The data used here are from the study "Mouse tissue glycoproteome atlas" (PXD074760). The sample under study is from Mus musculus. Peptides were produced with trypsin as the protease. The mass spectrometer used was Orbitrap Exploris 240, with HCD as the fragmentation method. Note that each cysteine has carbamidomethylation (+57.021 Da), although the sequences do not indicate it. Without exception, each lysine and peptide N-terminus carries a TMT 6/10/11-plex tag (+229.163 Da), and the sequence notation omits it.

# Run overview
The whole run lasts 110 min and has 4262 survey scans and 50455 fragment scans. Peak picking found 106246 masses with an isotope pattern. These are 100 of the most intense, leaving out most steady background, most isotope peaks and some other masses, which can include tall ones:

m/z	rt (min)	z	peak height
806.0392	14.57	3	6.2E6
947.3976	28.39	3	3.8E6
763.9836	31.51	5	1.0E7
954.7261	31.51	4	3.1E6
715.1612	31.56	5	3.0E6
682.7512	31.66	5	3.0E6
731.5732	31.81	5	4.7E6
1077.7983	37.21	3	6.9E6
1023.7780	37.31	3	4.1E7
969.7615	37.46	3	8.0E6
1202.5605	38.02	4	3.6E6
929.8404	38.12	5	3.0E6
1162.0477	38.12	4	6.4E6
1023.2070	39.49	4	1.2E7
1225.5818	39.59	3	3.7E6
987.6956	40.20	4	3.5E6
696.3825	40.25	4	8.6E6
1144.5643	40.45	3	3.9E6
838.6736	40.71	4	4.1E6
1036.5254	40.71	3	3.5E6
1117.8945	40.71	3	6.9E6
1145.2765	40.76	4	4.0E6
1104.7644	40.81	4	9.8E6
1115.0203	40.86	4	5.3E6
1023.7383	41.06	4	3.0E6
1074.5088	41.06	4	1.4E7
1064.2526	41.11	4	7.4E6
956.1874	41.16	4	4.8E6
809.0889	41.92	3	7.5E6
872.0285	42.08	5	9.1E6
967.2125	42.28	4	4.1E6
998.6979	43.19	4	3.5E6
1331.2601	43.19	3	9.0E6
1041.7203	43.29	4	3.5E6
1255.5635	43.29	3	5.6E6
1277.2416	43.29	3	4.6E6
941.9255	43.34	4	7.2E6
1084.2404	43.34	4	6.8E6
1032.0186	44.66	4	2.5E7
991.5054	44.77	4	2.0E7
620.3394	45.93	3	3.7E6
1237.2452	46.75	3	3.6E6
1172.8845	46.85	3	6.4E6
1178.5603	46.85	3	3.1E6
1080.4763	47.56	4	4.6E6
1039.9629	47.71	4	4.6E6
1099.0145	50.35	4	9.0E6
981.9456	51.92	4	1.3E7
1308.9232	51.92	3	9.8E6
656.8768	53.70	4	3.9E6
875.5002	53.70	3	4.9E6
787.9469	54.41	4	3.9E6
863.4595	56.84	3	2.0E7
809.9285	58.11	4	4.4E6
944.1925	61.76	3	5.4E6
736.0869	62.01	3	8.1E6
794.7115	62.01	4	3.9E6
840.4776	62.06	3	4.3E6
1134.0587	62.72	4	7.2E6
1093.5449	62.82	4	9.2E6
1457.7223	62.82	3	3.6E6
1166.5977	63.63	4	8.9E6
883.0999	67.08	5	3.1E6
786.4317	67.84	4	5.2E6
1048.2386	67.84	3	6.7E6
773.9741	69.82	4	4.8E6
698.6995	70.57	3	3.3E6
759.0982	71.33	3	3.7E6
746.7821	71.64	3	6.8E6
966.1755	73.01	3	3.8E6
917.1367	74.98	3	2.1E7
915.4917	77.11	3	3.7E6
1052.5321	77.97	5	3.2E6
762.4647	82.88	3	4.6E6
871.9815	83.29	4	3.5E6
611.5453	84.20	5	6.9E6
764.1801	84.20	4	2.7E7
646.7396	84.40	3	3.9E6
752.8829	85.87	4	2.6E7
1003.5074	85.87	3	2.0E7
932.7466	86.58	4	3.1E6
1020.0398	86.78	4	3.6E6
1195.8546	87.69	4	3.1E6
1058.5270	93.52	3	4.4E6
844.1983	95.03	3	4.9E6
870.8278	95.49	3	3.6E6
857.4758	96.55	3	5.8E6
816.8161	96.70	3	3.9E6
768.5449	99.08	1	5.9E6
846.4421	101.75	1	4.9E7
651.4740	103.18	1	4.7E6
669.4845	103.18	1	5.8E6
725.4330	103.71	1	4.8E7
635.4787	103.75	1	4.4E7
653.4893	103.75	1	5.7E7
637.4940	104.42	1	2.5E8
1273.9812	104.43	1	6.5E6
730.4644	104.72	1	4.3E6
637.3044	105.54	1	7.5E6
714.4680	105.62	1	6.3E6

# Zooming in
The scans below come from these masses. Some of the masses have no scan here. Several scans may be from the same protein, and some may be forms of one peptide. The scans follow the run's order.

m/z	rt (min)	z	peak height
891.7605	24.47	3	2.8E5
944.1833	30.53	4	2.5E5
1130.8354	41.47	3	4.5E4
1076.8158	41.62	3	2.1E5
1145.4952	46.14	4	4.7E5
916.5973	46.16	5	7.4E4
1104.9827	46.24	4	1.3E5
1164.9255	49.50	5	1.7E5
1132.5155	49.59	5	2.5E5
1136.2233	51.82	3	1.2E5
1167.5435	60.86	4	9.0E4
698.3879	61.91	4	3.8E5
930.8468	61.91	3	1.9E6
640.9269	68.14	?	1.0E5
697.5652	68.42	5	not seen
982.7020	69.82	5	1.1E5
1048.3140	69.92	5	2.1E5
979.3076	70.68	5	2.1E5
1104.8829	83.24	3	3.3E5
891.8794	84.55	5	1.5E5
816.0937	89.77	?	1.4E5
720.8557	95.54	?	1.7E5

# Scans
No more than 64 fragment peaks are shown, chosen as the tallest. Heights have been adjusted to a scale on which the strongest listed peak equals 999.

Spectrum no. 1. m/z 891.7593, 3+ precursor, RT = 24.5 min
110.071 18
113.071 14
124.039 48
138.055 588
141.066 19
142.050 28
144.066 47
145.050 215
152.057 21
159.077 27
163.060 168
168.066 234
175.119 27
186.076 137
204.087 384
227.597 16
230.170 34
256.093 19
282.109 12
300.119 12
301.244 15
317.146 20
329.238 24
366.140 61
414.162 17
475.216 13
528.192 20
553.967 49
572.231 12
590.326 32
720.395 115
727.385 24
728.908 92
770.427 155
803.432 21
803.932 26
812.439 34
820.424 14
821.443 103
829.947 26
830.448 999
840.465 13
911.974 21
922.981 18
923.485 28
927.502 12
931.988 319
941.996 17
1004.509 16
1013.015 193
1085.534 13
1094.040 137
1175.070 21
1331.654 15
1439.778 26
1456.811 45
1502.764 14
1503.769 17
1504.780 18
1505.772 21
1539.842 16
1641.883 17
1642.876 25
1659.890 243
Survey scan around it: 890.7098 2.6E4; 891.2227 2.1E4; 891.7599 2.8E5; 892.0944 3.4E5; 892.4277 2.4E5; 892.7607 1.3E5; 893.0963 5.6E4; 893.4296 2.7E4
Annotated peaks:
y1 175.119
y5 590.326
y6 727.385
y7 840.465
y8 927.502
b1 329.238
a1 301.244
oxonium HexNAc fragment 138.055
oxonium HexNAc fragment 144.066
oxonium HexNAc-2H2O 168.066
oxonium HexNAc-H2O 186.076
oxonium HexNAc 204.087
oxonium HexHexNAc 366.140
oxonium Hex2HexNAc 528.192
Y1^3+ 553.967
Y0^2+ 728.908
Y1^2+ 830.448
Y2^2+ 931.988
Y3^2+ 1013.015
Y4^2+ 1094.040
Y5^2+ 1175.070
Y0 1456.811
Y1 1659.890
immonium H 110.071
whole tag 230.170
ID: VNSSLHSQISR plus an N-glycan near 1216 Da; its composition is open
Confidence in the match: 0.90
From: Laminin subunit gamma-1 (Lamc1, P02468)

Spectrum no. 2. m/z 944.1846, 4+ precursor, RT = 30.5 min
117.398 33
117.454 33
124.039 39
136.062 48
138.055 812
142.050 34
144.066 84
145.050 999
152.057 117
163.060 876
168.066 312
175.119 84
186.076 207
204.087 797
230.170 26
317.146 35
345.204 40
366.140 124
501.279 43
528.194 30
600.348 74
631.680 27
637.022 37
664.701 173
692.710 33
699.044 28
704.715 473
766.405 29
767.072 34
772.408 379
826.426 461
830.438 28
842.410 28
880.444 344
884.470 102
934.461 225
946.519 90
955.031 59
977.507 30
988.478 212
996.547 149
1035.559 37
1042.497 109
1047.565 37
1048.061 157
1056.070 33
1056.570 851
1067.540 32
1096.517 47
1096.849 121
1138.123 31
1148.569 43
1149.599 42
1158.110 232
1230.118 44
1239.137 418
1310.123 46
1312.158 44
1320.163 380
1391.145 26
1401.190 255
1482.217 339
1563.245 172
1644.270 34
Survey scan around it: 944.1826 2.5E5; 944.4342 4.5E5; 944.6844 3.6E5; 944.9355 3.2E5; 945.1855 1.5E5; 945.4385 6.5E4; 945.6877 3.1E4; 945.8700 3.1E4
Annotated peaks:
y1 175.119
y5 501.279
y6 600.348
y8 830.438
oxonium HexNAc fragment 138.055
oxonium HexNAc fragment 144.066
oxonium HexNAc-2H2O 168.066
oxonium HexNAc-H2O 186.076
oxonium HexNAc 204.087
oxonium HexHexNAc 366.140
oxonium Hex2HexNAc 528.194
Y0^3+ 637.022
Y1^3+ 704.715
Y2^3+ 772.408
Y3^3+ 826.426
Y4^3+ 880.444
Y5^3+ 934.461
Y0^2+ 955.031
Y1^2+ 1056.570
Y2^2+ 1158.110
Y3^2+ 1239.137
Y4^2+ 1320.163
Y5^2+ 1401.190
whole tag 230.170
ID: DLTHLNRTEVPASAR, glycosylated (about 1865 Da of glycan, composition uncertain)
Confidence in the match: 0.90
From: Meprin A subunit alpha (Mep1a, P28825)

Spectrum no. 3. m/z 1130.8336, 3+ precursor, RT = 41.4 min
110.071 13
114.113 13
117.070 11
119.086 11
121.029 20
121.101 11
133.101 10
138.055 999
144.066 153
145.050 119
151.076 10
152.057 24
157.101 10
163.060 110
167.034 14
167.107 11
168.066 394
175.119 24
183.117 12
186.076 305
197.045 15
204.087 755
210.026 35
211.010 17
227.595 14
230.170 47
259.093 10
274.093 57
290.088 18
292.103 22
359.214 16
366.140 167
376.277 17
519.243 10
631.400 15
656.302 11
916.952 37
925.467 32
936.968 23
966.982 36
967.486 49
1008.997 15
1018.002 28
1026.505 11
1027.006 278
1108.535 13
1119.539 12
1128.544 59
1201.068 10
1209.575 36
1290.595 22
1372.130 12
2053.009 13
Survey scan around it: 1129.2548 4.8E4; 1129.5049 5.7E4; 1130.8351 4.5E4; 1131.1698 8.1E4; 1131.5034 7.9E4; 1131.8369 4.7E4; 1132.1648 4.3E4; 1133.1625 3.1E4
Annotated peaks:
y1 175.119
b1 359.214
b2 519.243
b3 656.302
oxonium HexNAc fragment 138.055
oxonium HexNAc fragment 144.066
oxonium HexNAc-2H2O 168.066
oxonium HexNAc-H2O 186.076
oxonium HexNAc 204.087
oxonium HexHexNAc 366.140
Y0^2+ 925.467
Y1^2+ 1027.006
Y2^2+ 1128.544
Y3^2+ 1209.575
Y4^2+ 1290.595
Y1 2053.009
immonium H 110.071
whole tag 230.170
ID: ECHTIQNYTLWR carrying about 1541 Da of N-glycan of unsettled composition
Confidence in the match: 0.90
From: Cathepsin Z (Ctsz, Q9WUU7)

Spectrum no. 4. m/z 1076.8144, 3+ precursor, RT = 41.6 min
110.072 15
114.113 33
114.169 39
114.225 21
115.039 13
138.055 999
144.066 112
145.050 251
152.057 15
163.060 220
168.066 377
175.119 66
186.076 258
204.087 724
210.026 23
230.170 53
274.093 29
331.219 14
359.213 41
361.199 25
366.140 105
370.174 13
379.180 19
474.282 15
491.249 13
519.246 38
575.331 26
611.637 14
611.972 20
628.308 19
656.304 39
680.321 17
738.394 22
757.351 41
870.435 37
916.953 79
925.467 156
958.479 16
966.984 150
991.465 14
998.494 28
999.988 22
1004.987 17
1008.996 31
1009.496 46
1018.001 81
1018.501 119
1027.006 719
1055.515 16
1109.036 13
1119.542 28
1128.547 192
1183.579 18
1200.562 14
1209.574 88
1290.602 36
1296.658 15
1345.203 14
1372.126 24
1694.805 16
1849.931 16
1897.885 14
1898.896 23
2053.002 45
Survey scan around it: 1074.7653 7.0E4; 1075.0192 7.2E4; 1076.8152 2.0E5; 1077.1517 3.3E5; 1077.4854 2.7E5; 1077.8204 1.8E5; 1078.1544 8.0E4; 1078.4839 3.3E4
Annotated peaks:
y1 175.119
y2 361.199
y3 474.282
y4 575.331
y5 738.394
b1 359.213
b2 519.246
b3 656.304
b4 757.351
b4^2+ 379.180
b5 870.435
b6 998.494
b4-18^2+ 370.174
b9-17^2+ 680.321
a1 331.219
a2 491.249
a3 628.308
oxonium HexNAc fragment 138.055
oxonium HexNAc fragment 144.066
oxonium HexNAc-2H2O 168.066
oxonium HexNAc-H2O 186.076
oxonium HexNAc 204.087
oxonium HexHexNAc 366.140
Y0^2+ 925.467
Y1^2+ 1027.006
Y2^2+ 1128.547
Y3^2+ 1209.574
Y4^2+ 1290.602
Y0 1849.931
Y1 2053.002
immonium H 110.072
whole tag 230.170
ID: ECHTIQNYTLWR plus an N-glycan near 1379 Da; its composition is open
Confidence in the match: 0.90
From: Cathepsin Z (Ctsz, Q9WUU7)

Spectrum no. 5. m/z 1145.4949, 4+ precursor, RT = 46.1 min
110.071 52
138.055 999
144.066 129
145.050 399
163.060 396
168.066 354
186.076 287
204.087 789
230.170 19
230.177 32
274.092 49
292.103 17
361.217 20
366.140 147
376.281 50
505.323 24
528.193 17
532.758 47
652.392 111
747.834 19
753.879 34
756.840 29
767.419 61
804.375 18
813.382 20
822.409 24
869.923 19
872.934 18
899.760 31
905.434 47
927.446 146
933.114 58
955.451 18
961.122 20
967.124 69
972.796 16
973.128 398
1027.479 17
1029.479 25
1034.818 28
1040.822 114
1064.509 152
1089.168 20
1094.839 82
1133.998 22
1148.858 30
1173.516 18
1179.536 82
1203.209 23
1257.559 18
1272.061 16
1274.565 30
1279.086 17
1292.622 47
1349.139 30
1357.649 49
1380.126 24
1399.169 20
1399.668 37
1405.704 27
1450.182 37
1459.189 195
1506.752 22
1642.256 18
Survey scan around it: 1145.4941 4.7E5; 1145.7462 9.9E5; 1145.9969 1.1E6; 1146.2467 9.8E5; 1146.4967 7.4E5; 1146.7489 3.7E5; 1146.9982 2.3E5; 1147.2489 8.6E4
Annotated peaks:
y1 376.281
y2 505.323
y3 652.392
y4 767.419
y5 927.446
y6 1064.509
y6^2+ 532.758
y7 1179.536
y8 1292.622
y9 1405.704
y10 1506.752
y10^2+ 753.879
y11^2+ 822.409
y12^2+ 872.934
b1 361.217
oxonium HexNAc fragment 138.055
oxonium HexNAc fragment 144.066
oxonium HexNAc-2H2O 168.066
oxonium HexNAc-H2O 186.076
oxonium HexNAc 204.087
oxonium HexHexNAc 366.140
oxonium Hex2HexNAc 528.193
Y0^3+ 905.434
Y1^3+ 973.128
Y2^3+ 1040.822
Y3^3+ 1094.839
Y4^3+ 1148.858
Y0^2+ 1357.649
Y1^2+ 1459.189
immonium H 110.071
whole tag 230.170
ID: MYNCTATHTLLDHCDFEK plus an N-glycan near 1865 Da; its composition is open
Confidence in the match: 0.90
From: Meprin A subunit alpha (Mep1a, P28825)

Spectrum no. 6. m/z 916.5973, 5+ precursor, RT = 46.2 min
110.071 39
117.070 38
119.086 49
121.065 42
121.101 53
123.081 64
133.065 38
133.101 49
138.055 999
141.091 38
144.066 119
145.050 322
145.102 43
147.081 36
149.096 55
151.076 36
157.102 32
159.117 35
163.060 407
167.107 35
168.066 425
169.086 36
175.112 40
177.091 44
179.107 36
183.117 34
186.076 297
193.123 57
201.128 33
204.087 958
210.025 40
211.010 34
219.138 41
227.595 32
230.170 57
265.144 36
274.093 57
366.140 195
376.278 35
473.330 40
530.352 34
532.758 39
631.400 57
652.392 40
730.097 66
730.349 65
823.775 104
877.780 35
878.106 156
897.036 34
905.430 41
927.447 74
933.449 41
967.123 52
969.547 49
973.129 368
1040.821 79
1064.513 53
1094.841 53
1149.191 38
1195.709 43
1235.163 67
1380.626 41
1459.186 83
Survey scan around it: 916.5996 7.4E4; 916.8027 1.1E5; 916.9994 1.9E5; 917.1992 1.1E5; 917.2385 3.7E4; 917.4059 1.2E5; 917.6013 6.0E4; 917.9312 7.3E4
Annotated peaks:
y1 376.278
y3 652.392
y5 927.447
y6 1064.513
y6^2+ 532.758
oxonium HexNAc fragment 138.055
oxonium HexNAc fragment 144.066
oxonium HexNAc-2H2O 168.066
oxonium HexNAc-H2O 186.076
oxonium HexNAc 204.087
oxonium HexHexNAc 366.140
Y1^4+ 730.097
Y0^3+ 905.430
Y1^3+ 973.129
Y2^3+ 1040.821
Y3^3+ 1094.841
Y1^2+ 1459.186
immonium H 110.071
whole tag 230.170
Y1^4+ iso1 730.349
ID: MYNCTATHTLLDHCDFEK plus an N-glycan near 1865 Da; its composition is open
Confidence in the match: 0.90
From: Meprin A subunit alpha (Mep1a, P28825)

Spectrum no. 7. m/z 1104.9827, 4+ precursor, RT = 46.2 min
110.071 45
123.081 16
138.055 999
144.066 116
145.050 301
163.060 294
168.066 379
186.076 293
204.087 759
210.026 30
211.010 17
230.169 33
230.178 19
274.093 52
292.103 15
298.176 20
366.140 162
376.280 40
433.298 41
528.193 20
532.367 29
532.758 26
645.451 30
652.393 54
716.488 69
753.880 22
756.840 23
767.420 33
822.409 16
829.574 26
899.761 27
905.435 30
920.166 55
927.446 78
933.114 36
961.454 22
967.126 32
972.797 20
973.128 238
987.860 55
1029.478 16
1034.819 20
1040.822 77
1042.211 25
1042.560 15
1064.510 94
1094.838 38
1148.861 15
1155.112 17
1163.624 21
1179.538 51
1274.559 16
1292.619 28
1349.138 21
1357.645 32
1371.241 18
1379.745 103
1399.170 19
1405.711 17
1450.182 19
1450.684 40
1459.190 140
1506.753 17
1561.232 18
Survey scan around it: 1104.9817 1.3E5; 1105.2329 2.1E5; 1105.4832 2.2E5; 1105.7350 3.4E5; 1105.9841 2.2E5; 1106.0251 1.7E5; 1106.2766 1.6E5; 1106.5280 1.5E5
Annotated peaks:
y1 376.280
y3 652.393
y4 767.420
y5 927.446
y6 1064.510
y6^2+ 532.758
y7 1179.538
y8 1292.619
y9 1405.711
y10 1506.753
y10^2+ 753.880
y11^2+ 822.409
oxonium HexNAc fragment 138.055
oxonium HexNAc fragment 144.066
oxonium HexNAc-2H2O 168.066
oxonium HexNAc-H2O 186.076
oxonium HexNAc 204.087
oxonium HexHexNAc 366.140
oxonium Hex2HexNAc 528.193
Y0^3+ 905.435
Y1^3+ 973.128
Y2^3+ 1040.822
Y3^3+ 1094.838
Y4^3+ 1148.861
Y0^2+ 1357.645
Y1^2+ 1459.190
immonium H 110.071
ID: MYNCTATHTLLDHCDFEK plus an N-glycan near 1703 Da; its composition is open
Confidence in the match: 0.90
From: Meprin A subunit alpha (Mep1a, P28825)

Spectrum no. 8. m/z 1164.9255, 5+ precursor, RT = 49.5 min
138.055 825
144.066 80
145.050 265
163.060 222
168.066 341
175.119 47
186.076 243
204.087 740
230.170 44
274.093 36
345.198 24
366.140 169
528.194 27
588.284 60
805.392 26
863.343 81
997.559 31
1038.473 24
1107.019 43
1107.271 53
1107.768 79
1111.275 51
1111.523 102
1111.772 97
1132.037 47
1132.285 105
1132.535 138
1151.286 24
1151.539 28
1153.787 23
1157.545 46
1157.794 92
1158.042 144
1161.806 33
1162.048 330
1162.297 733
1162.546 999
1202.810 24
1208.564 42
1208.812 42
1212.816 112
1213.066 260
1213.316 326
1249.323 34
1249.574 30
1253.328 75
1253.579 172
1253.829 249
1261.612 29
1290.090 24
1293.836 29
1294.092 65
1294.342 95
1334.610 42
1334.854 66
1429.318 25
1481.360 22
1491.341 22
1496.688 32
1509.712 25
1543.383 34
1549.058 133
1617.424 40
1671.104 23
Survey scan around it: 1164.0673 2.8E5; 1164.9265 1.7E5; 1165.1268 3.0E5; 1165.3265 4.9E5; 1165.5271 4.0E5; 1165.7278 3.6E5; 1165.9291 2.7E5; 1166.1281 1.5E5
Annotated peaks: none made
ID: unknown

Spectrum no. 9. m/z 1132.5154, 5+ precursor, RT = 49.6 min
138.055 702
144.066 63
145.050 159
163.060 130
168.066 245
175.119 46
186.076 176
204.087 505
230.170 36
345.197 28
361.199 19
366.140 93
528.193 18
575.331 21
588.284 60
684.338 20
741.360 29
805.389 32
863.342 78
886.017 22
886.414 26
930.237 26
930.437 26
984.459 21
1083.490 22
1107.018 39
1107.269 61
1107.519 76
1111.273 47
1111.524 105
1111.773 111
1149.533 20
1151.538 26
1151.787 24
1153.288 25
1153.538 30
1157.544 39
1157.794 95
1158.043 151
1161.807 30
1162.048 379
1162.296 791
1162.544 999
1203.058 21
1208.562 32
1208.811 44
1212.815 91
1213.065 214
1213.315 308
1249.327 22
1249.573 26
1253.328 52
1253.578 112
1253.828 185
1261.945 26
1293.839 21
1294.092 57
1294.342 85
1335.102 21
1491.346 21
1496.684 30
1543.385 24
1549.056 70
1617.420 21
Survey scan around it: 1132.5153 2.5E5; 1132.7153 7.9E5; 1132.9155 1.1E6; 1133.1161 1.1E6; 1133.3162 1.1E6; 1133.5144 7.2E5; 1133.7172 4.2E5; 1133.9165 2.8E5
Annotated peaks:
y1 175.119
y2 361.199
y4 575.331
b1 345.197
b3 588.284
b5 863.342
b7^2+ 684.338
b8^2+ 741.360
b9^2+ 805.389
b18^3+ 984.459
b20^3+ 1083.490
oxonium HexNAc fragment 138.055
oxonium HexNAc fragment 144.066
oxonium HexNAc-2H2O 168.066
oxonium HexNAc-H2O 186.076
oxonium HexNAc 204.087
oxonium HexHexNAc 366.140
oxonium Hex2HexNAc 528.193
Y0^4+ 1111.273
Y1^4+ 1162.048
Y2^4+ 1212.815
Y3^4+ 1253.328
Y4^4+ 1293.839
Y1^3+ 1549.056
whole tag 230.170
Y0^4+ iso1 1111.524
Y0^4+ iso2 1111.773
Y1^4+ iso1 1162.296
Y1^4+ iso2 1162.544
Y2^4+ iso1 1213.065
Y2^4+ iso2 1213.315
Y3^4+ iso1 1253.578
Y3^4+ iso2 1253.828
Y4^4+ iso1 1294.092
Y4^4+ iso2 1294.342
ID: DQDCDKFNQCGTCTEFKECHTIQNYTLWR, glycosylated (about 1216 Da of glycan, composition uncertain)
Confidence in the match: 0.90
From: Cathepsin Z (Ctsz, Q9WUU7)

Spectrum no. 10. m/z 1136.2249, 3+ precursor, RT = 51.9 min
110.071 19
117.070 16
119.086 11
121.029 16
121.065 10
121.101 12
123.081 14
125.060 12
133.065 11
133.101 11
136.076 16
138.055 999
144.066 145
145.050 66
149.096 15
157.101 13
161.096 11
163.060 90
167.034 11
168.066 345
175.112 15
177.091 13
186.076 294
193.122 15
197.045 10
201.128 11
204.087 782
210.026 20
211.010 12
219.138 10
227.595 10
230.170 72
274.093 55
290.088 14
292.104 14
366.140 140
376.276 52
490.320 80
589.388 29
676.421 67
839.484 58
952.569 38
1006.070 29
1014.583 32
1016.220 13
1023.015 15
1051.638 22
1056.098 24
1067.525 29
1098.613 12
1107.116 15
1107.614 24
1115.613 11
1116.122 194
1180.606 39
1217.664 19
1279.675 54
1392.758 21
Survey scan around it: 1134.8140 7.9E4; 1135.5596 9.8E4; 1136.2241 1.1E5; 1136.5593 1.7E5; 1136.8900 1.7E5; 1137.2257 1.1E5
Annotated peaks:
y1 376.276
y2 490.320
y3 589.388
y4 676.421
y5 839.484
y6 952.569
y7 1051.638
oxonium HexNAc fragment 138.055
oxonium HexNAc fragment 144.066
oxonium HexNAc-2H2O 168.066
oxonium HexNAc-H2O 186.076
oxonium HexNAc 204.087
oxonium HexHexNAc 366.140
Y0^2+ 1014.583
Y1^2+ 1116.122
Y2^2+ 1217.664
immonium Y 136.076
whole tag 230.170
ID: ANYTGQIVLYSVNK carrying about 1379 Da of N-glycan of unsettled composition
Confidence in the match: 0.90
From: Integrin alpha-2 (Itga2, Q62469)

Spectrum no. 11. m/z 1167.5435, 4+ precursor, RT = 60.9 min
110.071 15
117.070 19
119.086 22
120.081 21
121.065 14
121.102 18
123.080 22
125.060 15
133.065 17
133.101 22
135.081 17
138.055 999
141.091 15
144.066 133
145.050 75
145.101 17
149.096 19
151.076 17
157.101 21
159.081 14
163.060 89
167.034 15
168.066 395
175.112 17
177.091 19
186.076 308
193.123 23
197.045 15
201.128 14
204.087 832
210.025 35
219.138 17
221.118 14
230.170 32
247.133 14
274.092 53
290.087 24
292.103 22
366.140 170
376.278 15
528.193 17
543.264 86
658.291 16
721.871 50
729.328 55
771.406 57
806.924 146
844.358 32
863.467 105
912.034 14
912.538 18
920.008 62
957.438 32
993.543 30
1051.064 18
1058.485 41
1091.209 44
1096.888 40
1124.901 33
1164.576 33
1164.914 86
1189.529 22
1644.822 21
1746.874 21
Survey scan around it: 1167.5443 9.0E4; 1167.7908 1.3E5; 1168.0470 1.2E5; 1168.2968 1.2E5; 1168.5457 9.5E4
Annotated peaks:
y5 543.264
y6 658.291
y7 729.328
y8 844.358
y9 957.438
y10 1058.485
y11 1189.529
b11^2+ 721.871
b12^2+ 771.406
b13^2+ 806.924
b14^2+ 863.467
b15^2+ 920.008
b16^2+ 993.543
oxonium HexNAc fragment 138.055
oxonium HexNAc fragment 144.066
oxonium HexNAc-2H2O 168.066
oxonium HexNAc-H2O 186.076
oxonium HexNAc 204.087
oxonium HexHexNAc 366.140
oxonium Hex2HexNAc 528.193
Y0^3+ 1096.888
Y1^3+ 1164.576
Y0^2+ 1644.822
immonium H 110.071
immonium F 120.081
whole tag 230.170
Y1^3+ iso1 1164.914
ID: AEFRPAGQNNQVAILFNMTLDADGHSSR carrying about 1379 Da of N-glycan of unsettled composition
Confidence in the match: 0.90
From: Integrin alpha-2 (Itga2, Q62469)

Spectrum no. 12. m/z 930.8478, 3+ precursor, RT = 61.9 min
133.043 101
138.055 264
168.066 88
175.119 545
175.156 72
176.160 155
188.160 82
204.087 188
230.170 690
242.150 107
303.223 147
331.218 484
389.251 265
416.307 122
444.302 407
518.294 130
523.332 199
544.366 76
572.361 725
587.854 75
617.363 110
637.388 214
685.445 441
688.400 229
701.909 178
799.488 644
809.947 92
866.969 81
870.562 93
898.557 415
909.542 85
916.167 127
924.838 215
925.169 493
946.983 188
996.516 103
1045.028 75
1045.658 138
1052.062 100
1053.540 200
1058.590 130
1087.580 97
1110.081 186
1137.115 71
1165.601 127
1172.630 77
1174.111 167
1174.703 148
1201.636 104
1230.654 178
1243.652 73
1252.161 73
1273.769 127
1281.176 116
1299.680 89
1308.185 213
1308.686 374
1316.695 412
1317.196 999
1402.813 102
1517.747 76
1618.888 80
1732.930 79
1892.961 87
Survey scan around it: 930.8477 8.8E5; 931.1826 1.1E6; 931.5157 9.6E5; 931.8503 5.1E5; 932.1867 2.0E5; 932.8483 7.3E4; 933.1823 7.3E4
Annotated peaks:
y1 175.119
y3 389.251
y4 518.294
y5 617.363
y6 688.400
y7 1045.658
y7^2+ 523.332
y8 1174.703
y8^2+ 587.854
y9 1273.769
y9^2+ 637.388
y10 1402.813
y10^2+ 701.909
y12 1618.888
y12^2+ 809.947
y13 1732.930
y13^2+ 866.969
y14 1892.961
y14^2+ 946.983
y15^2+ 996.516
y16^2+ 1053.540
y17^2+ 1110.081
y18^2+ 1174.111
y19^2+ 1230.654
b1 331.218
b2 444.302
b3 572.361
b4 685.445
b5 799.488
b6 898.557
b7 1058.590
b8 1172.630
b11 1517.747
b14^2+ 1052.062
b15^2+ 1087.580
b16^2+ 1137.115
b17^2+ 1201.636
b18^2+ 1252.161
y16-17^2+ 1045.028
y18-17^2+ 1165.601
b18-17^2+ 1243.652
a1 303.223
a2 416.307
a3 544.366
a6 870.562
p-18^3+ 924.838
p-17^3+ 925.169
internal IQ 242.150
immonium C(cam) 133.043
whole tag 230.170
ID: TIQLNVCNSEEVEKAVETIR
Confidence in the match: 0.99
From: D-beta-hydroxybutyrate dehydrogenase, mitochondrial (Bdh1, Q80XN0)

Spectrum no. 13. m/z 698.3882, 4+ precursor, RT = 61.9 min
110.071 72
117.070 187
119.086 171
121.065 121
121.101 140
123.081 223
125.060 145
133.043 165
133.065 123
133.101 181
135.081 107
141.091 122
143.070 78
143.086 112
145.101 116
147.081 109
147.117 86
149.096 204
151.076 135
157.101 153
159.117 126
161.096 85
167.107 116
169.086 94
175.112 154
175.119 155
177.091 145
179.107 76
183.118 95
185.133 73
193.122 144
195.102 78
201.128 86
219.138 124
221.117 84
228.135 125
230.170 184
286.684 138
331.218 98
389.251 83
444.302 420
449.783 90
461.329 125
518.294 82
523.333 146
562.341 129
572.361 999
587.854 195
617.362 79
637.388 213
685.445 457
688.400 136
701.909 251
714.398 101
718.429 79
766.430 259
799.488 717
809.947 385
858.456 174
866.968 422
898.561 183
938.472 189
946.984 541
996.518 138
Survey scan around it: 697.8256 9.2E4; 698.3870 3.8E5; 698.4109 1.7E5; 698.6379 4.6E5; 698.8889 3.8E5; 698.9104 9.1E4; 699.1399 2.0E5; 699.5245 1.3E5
Same neutral mass as scan 12, in a different charge state and at about the same time. The peaks in common include scan 12's y7^2+, y8^2+, y9^2+, y10^2+, y12^2+, y13^2+, y14^2+ and y15^2+.
Annotated peaks:
y1 175.119
y3 389.251
y4 518.294
y5 617.362
y6 688.400
y7^2+ 523.333
y8^2+ 587.854
y9^2+ 637.388
y10^2+ 701.909
y11^2+ 766.430
y12^2+ 809.947
y13^2+ 866.968
y14^2+ 946.984
y15^2+ 996.518
b1 331.218
b2 444.302
b3 572.361
b4 685.445
b5 799.488
b6 898.561
y13-17^2+ 858.456
y14-17^2+ 938.472
internal LN 228.135
immonium C(cam) 133.043
whole tag 230.170
ID: TIQLNVCNSEEVEKAVETIR
Confidence in the match: 0.99
From: D-beta-hydroxybutyrate dehydrogenase, mitochondrial (Bdh1, Q80XN0)

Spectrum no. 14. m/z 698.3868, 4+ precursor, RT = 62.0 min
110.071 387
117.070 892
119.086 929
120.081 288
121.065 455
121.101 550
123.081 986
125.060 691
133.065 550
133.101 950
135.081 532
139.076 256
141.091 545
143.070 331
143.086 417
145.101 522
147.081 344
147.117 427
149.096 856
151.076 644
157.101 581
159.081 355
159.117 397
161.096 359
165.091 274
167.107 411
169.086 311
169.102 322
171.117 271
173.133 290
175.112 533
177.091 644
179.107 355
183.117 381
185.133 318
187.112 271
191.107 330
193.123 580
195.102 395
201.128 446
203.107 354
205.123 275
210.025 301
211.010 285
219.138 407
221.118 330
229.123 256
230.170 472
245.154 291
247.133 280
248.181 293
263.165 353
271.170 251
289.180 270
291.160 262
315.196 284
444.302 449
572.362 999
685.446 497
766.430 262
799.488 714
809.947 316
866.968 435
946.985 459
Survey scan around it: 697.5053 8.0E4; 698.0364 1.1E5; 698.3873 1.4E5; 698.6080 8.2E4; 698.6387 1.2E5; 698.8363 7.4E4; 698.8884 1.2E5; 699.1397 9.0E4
The same neutral mass as scan 12, in a different charge state and at about the same time. Shared peaks include that scan's b2, b3, b4, b5, y12^2+, y13^2+ and y14^2+.
Annotated peaks:
y11^2+ 766.430
y12^2+ 809.947
y13^2+ 866.968
y14^2+ 946.985
b2 444.302
b3 572.362
b4 685.446
b5 799.488
whole tag 230.170
ID: TIQLNVCNSEEVEKAVETIR
Confidence in the match: 0.90
From: D-beta-hydroxybutyrate dehydrogenase, mitochondrial (Bdh1, Q80XN0)

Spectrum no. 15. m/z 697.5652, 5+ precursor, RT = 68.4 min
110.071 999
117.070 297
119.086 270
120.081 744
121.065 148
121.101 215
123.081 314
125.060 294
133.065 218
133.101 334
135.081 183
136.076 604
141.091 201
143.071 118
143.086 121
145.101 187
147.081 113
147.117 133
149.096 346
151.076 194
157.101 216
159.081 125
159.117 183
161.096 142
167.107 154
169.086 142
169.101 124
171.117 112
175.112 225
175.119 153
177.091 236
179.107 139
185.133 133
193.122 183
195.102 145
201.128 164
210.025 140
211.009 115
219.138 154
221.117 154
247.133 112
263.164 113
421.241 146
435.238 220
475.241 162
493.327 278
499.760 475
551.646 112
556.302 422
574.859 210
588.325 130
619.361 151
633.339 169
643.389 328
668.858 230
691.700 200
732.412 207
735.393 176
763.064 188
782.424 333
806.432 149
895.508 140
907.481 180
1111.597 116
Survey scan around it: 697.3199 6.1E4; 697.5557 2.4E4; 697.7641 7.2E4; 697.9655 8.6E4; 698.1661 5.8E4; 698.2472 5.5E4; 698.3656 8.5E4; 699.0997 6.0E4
Annotated peaks:
y1 175.119
y5 619.361
y6 782.424
y7 895.508
b6 732.412
b7^2+ 435.238
b8^2+ 499.760
b9 1111.597
b9^2+ 556.302
b11^2+ 633.339
b12^2+ 668.858
immonium H 110.071
immonium F 120.081
immonium Y 136.076
ID: SGTIGSHELPGAFEAAGFHLNEHLYSMIIR
Confidence in the match: 0.90
From: Calpain small subunit 1 (Capns1, O88456)

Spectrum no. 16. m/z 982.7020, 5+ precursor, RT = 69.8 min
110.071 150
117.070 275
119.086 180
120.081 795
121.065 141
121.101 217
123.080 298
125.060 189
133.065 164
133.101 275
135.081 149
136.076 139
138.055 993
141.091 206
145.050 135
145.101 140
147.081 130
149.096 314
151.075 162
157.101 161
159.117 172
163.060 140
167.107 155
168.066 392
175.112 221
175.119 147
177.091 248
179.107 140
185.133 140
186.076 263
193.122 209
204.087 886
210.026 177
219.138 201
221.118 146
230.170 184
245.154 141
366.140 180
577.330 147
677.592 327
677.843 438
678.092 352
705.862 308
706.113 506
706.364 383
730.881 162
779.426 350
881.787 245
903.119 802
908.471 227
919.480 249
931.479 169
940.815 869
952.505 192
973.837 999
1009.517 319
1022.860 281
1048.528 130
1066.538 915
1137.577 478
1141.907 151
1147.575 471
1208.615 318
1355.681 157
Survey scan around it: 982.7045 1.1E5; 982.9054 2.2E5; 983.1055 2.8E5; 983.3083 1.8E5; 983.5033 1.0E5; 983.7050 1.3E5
Annotated peaks:
y1 175.119
y5 577.330
y7 779.426
y8 908.471
y9 1009.517
y10 1066.538
y11 1137.577
y12 1208.615
y13 1355.681
y29^3+ 1147.575
y10-18 1048.528
b7-18^2+ 677.843
immonium H 110.071
immonium F 120.081
whole tag 230.170
ID: M[Oxidation]EQEKHN[Deamidated]PKTEFTCENLVFTASDLFAAGTETTSTTLR
Confidence in the match: 0.30
Lower-ranked matches: M[Oxidation]EQEKHNPKTEFTCEN[Deamidated]LVFTASDLFAAGTETTSTTLR - 0.30; M[Oxidation]EQEKHNPKTEFTCENLVFTASDLFAAGTETTSTTLR as its M+1 isotope - 0.20; M[Oxidation]EQ[Deamidated]EKHNPKTEFTCENLVFTASDLFAAGTETTSTTLR - 0.05
Deamidation and a 13C precursor both add about 1 Da.
From: unspecific monooxygenase (Cyp2c65, Q148B1)

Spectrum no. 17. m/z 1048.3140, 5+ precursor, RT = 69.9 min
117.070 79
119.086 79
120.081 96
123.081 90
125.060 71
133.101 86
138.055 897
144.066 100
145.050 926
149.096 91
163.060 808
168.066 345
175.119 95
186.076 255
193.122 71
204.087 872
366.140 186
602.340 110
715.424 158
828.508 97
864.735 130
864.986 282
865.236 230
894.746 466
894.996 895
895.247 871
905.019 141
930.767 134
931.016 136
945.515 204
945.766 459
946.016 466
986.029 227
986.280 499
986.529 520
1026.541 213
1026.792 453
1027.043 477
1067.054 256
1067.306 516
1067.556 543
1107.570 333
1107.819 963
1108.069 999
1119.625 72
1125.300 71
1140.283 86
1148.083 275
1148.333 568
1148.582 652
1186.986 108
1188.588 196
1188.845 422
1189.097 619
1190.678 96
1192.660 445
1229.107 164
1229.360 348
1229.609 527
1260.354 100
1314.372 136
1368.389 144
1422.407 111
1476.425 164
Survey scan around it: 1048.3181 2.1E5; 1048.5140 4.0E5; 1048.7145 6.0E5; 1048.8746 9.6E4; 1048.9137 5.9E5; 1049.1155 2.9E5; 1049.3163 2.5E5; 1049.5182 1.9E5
Annotated peaks:
y1 175.119
b4 602.340
b5 715.424
b6 828.508
b12^2+ 905.019
oxonium HexNAc fragment 138.055
oxonium HexNAc fragment 144.066
oxonium HexNAc-2H2O 168.066
oxonium HexNAc-H2O 186.076
oxonium HexNAc 204.087
oxonium HexHexNAc 366.140
Y1^4+ 894.746
Y2^4+ 945.515
Y3^4+ 986.029
Y4^4+ 1026.541
Y5^4+ 1067.054
Y1^3+ 1192.660
Y2^3+ 1260.354
Y3^3+ 1314.372
Y4^3+ 1368.389
Y5^3+ 1422.407
immonium F 120.081
Y1^4+ iso1 894.996
Y1^4+ iso2 895.247
Y2^4+ iso1 945.766
Y2^4+ iso2 946.016
Y3^4+ iso1 986.280
Y3^4+ iso2 986.529
Y4^4+ iso1 1026.792
Y4^4+ iso2 1027.043
Y5^4+ iso1 1067.306
Y5^4+ iso2 1067.556
ID: GDSLIIFVDFKDLTHLNRTEVPASAR carrying about 1865 Da of N-glycan of unsettled composition
Confidence in the match: 0.90
From: Meprin A subunit alpha (Mep1a, P28825)

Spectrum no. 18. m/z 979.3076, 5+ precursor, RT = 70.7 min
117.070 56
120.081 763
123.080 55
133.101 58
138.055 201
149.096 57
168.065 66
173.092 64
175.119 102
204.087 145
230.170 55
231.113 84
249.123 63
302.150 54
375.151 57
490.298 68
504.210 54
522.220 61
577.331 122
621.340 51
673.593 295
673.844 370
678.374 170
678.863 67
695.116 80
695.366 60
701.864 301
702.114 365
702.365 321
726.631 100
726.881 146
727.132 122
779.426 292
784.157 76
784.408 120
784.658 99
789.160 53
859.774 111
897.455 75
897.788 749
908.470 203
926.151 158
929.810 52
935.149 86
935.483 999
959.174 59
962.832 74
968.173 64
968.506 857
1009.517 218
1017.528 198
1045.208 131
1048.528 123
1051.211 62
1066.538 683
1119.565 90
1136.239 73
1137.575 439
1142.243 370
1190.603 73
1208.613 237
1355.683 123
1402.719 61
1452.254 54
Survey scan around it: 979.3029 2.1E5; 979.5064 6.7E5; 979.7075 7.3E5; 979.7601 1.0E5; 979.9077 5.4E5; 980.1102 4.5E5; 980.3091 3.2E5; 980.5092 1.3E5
Annotated peaks:
y1 175.119
y4 490.298
y5 577.331
y6 678.374
y7 779.426
y8 908.470
y9 1009.517
y10 1066.538
y11 1137.575
y12 1208.613
y13 1355.683
b6^2+ 621.340
b8^2+ 726.881
b15^3+ 859.774
b16^3+ 897.788
b17^2+ 1402.719
b17^3+ 935.483
b18^2+ 1452.254
b18^3+ 968.506
b19^3+ 1017.528
b20^3+ 1051.211
b23^3+ 1142.243
y10-18 1048.528
y11-18 1119.565
y12-18 1190.603
internal TA 173.092
internal FT-18 231.113
internal FT 249.123
internal TASD 375.151
immonium F 120.081
whole tag 230.170
ID: MEQEKHNPKTEFTCENLVFTASDLFAAGTETTSTTLR
Confidence in the match: 0.99
From: unspecific monooxygenase (Cyp2c65, Q148B1)

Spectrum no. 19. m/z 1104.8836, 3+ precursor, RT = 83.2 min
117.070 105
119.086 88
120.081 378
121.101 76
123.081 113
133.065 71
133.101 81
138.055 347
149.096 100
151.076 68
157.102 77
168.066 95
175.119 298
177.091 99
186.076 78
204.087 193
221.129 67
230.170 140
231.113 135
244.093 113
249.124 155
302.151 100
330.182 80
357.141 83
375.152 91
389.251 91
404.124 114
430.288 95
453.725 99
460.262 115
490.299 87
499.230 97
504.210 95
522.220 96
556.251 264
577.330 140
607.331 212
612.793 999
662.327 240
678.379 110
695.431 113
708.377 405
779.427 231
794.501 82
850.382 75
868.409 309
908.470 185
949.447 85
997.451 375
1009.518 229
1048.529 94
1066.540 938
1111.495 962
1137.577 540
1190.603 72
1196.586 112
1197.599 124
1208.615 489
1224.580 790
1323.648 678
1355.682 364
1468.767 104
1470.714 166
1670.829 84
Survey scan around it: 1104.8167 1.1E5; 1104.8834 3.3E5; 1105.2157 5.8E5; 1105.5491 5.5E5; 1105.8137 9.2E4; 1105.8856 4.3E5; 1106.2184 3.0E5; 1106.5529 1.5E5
Against scan 18, the neutral mass is about 1579.87 Da lighter. The peaks in common include that scan's y6, y7, y8, y9, y10, y11, y12 and y13.
Annotated peaks:
y1 175.119
y3 389.251
y4 490.299
y5 577.330
y6 678.379
y7 779.427
y8 908.470
y9 1009.518
y10 1066.540
y11 1137.577
y12 1208.615
y13 1355.682
y14 1468.767
y16 1670.829
b2 460.262
b3 607.331
b4 708.377
b5 868.409
b6 997.451
b7 1111.495
b8 1224.580
b9 1323.648
b10 1470.714
y10-18 1048.529
y12-18 1190.603
a8 1196.586
internal FT-28 221.129
internal FT-18 231.113
internal EN 244.093
internal FT 249.124
internal TASD 375.152
internal CEN 404.124
immonium F 120.081
whole tag 230.170
a8 iso1 1197.599
ID: TEFTCENLVFTASDLFAAGTETTSTTLR
Confidence in the match: 0.99
From: unspecific monooxygenase (Cyp2c65, Q148B1)

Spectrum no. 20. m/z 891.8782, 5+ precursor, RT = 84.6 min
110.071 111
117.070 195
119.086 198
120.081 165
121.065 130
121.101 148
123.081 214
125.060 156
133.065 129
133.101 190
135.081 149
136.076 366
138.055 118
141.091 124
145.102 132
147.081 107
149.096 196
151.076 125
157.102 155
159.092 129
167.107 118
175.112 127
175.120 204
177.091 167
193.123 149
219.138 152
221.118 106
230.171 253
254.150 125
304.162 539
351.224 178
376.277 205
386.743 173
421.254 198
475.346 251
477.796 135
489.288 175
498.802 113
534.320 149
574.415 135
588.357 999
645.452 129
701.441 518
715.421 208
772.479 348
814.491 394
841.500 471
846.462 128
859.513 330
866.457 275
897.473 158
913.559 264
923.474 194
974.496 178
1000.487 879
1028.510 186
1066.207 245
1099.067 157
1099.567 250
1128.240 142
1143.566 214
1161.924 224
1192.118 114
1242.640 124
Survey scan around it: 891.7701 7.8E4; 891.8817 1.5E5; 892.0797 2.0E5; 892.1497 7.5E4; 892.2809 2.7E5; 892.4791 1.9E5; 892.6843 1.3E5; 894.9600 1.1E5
Annotated peaks:
y1 175.120
y2 304.162
y8 1000.487
y13^2+ 923.474
y18^3+ 897.473
y21^3+ 1028.510
y22^3+ 1066.207
y24^3+ 1128.240
y25^3+ 1161.924
b3 489.288
b4 588.357
b5 701.441
b6 772.479
b7 859.513
b7-18 841.500
internal PEKFD 846.462
immonium H 110.071
immonium F 120.081
immonium Y 136.076
whole tag 230.171
ID: GTTVIASLTSVLYDDKEFPNPEKFDPSHFLDER
Confidence in the match: 0.90
From: unspecific monooxygenase (Cyp2c65, Q148B1)

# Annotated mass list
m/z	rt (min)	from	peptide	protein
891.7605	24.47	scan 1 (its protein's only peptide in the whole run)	VNSSLHSQISR plus an N-glycan near 1216 Da; its composition is open	Lamc1 (rests on one peptide)
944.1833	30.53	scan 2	DLTHLNRTEVPASAR with an N-glycan of about 1865 Da, composition not settled	Mep1a
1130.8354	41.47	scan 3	ECHTIQNYTLWR plus an N-glycan near 1541 Da; its composition is open	Ctsz
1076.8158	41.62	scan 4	ECHTIQNYTLWR plus an N-glycan near 1379 Da; its composition is open	Ctsz
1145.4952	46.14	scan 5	MYNCTATHTLLDHCDFEK with an N-glycan of about 1865 Da, composition not settled	Mep1a
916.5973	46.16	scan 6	MYNCTATHTLLDHCDFEK carrying about 1865 Da of N-glycan of unsettled composition	Mep1a
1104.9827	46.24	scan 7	MYNCTATHTLLDHCDFEK carrying about 1703 Da of N-glycan of unsettled composition	Mep1a
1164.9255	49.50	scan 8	unknown	-
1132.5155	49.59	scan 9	DQDCDKFNQCGTCTEFKECHTIQNYTLWR with an N-glycan of about 1216 Da, composition not settled	Ctsz
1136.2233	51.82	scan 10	ANYTGQIVLYSVNK plus an N-glycan near 1379 Da; its composition is open	Itga2
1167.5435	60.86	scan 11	AEFRPAGQNNQVAILFNMTLDADGHSSR carrying about 1379 Da of N-glycan of unsettled composition	Itga2
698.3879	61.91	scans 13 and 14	TIQLNVCNSEEVEKAVETIR	Bdh1
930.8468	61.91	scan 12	TIQLNVCNSEEVEKAVETIR	Bdh1
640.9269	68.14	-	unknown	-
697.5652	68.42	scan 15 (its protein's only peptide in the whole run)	SGTIGSHELPGAFEAAGFHLNEHLYSMIIR	Capns1 (rests on one peptide)
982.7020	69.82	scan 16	M[Oxidation]EQEKHN[Deamidated]PKTEFTCENLVFTASDLFAAGTETTSTTLR (uncertain)	Cyp2c65
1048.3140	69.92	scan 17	GDSLIIFVDFKDLTHLNRTEVPASAR, glycosylated (about 1865 Da of glycan, composition uncertain)	Mep1a
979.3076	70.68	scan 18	MEQEKHNPKTEFTCENLVFTASDLFAAGTETTSTTLR	Cyp2c65
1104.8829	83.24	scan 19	TEFTCENLVFTASDLFAAGTETTSTTLR	Cyp2c65
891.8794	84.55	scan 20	GTTVIASLTSVLYDDKEFPNPEKFDPSHFLDER	Cyp2c65
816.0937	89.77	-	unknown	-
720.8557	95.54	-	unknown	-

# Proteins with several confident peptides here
- Scans 2, 5, 6, 7 and 17: 3 peptides of Meprin A subunit alpha (Mep1a, P28825). These scans cover residues 255-272 and 585-610 of its 747 residues.
- Scans 3, 4 and 9: 2 peptides of Cathepsin Z (Ctsz, Q9WUU7). These scans cover residues 163-191 of its 306 residues.
- Scans 10 and 11: 2 peptides of Integrin alpha-2 (Itga2, Q62469). These scans cover residues 456-469 and 680-707 of its 1178 residues.
- Scans 16, 18, 19 and 20: 3 peptides of unspecific monooxygenase (Cyp2c65, Q148B1). These scans cover residues 271-307 and 384-416 of its 490 residues.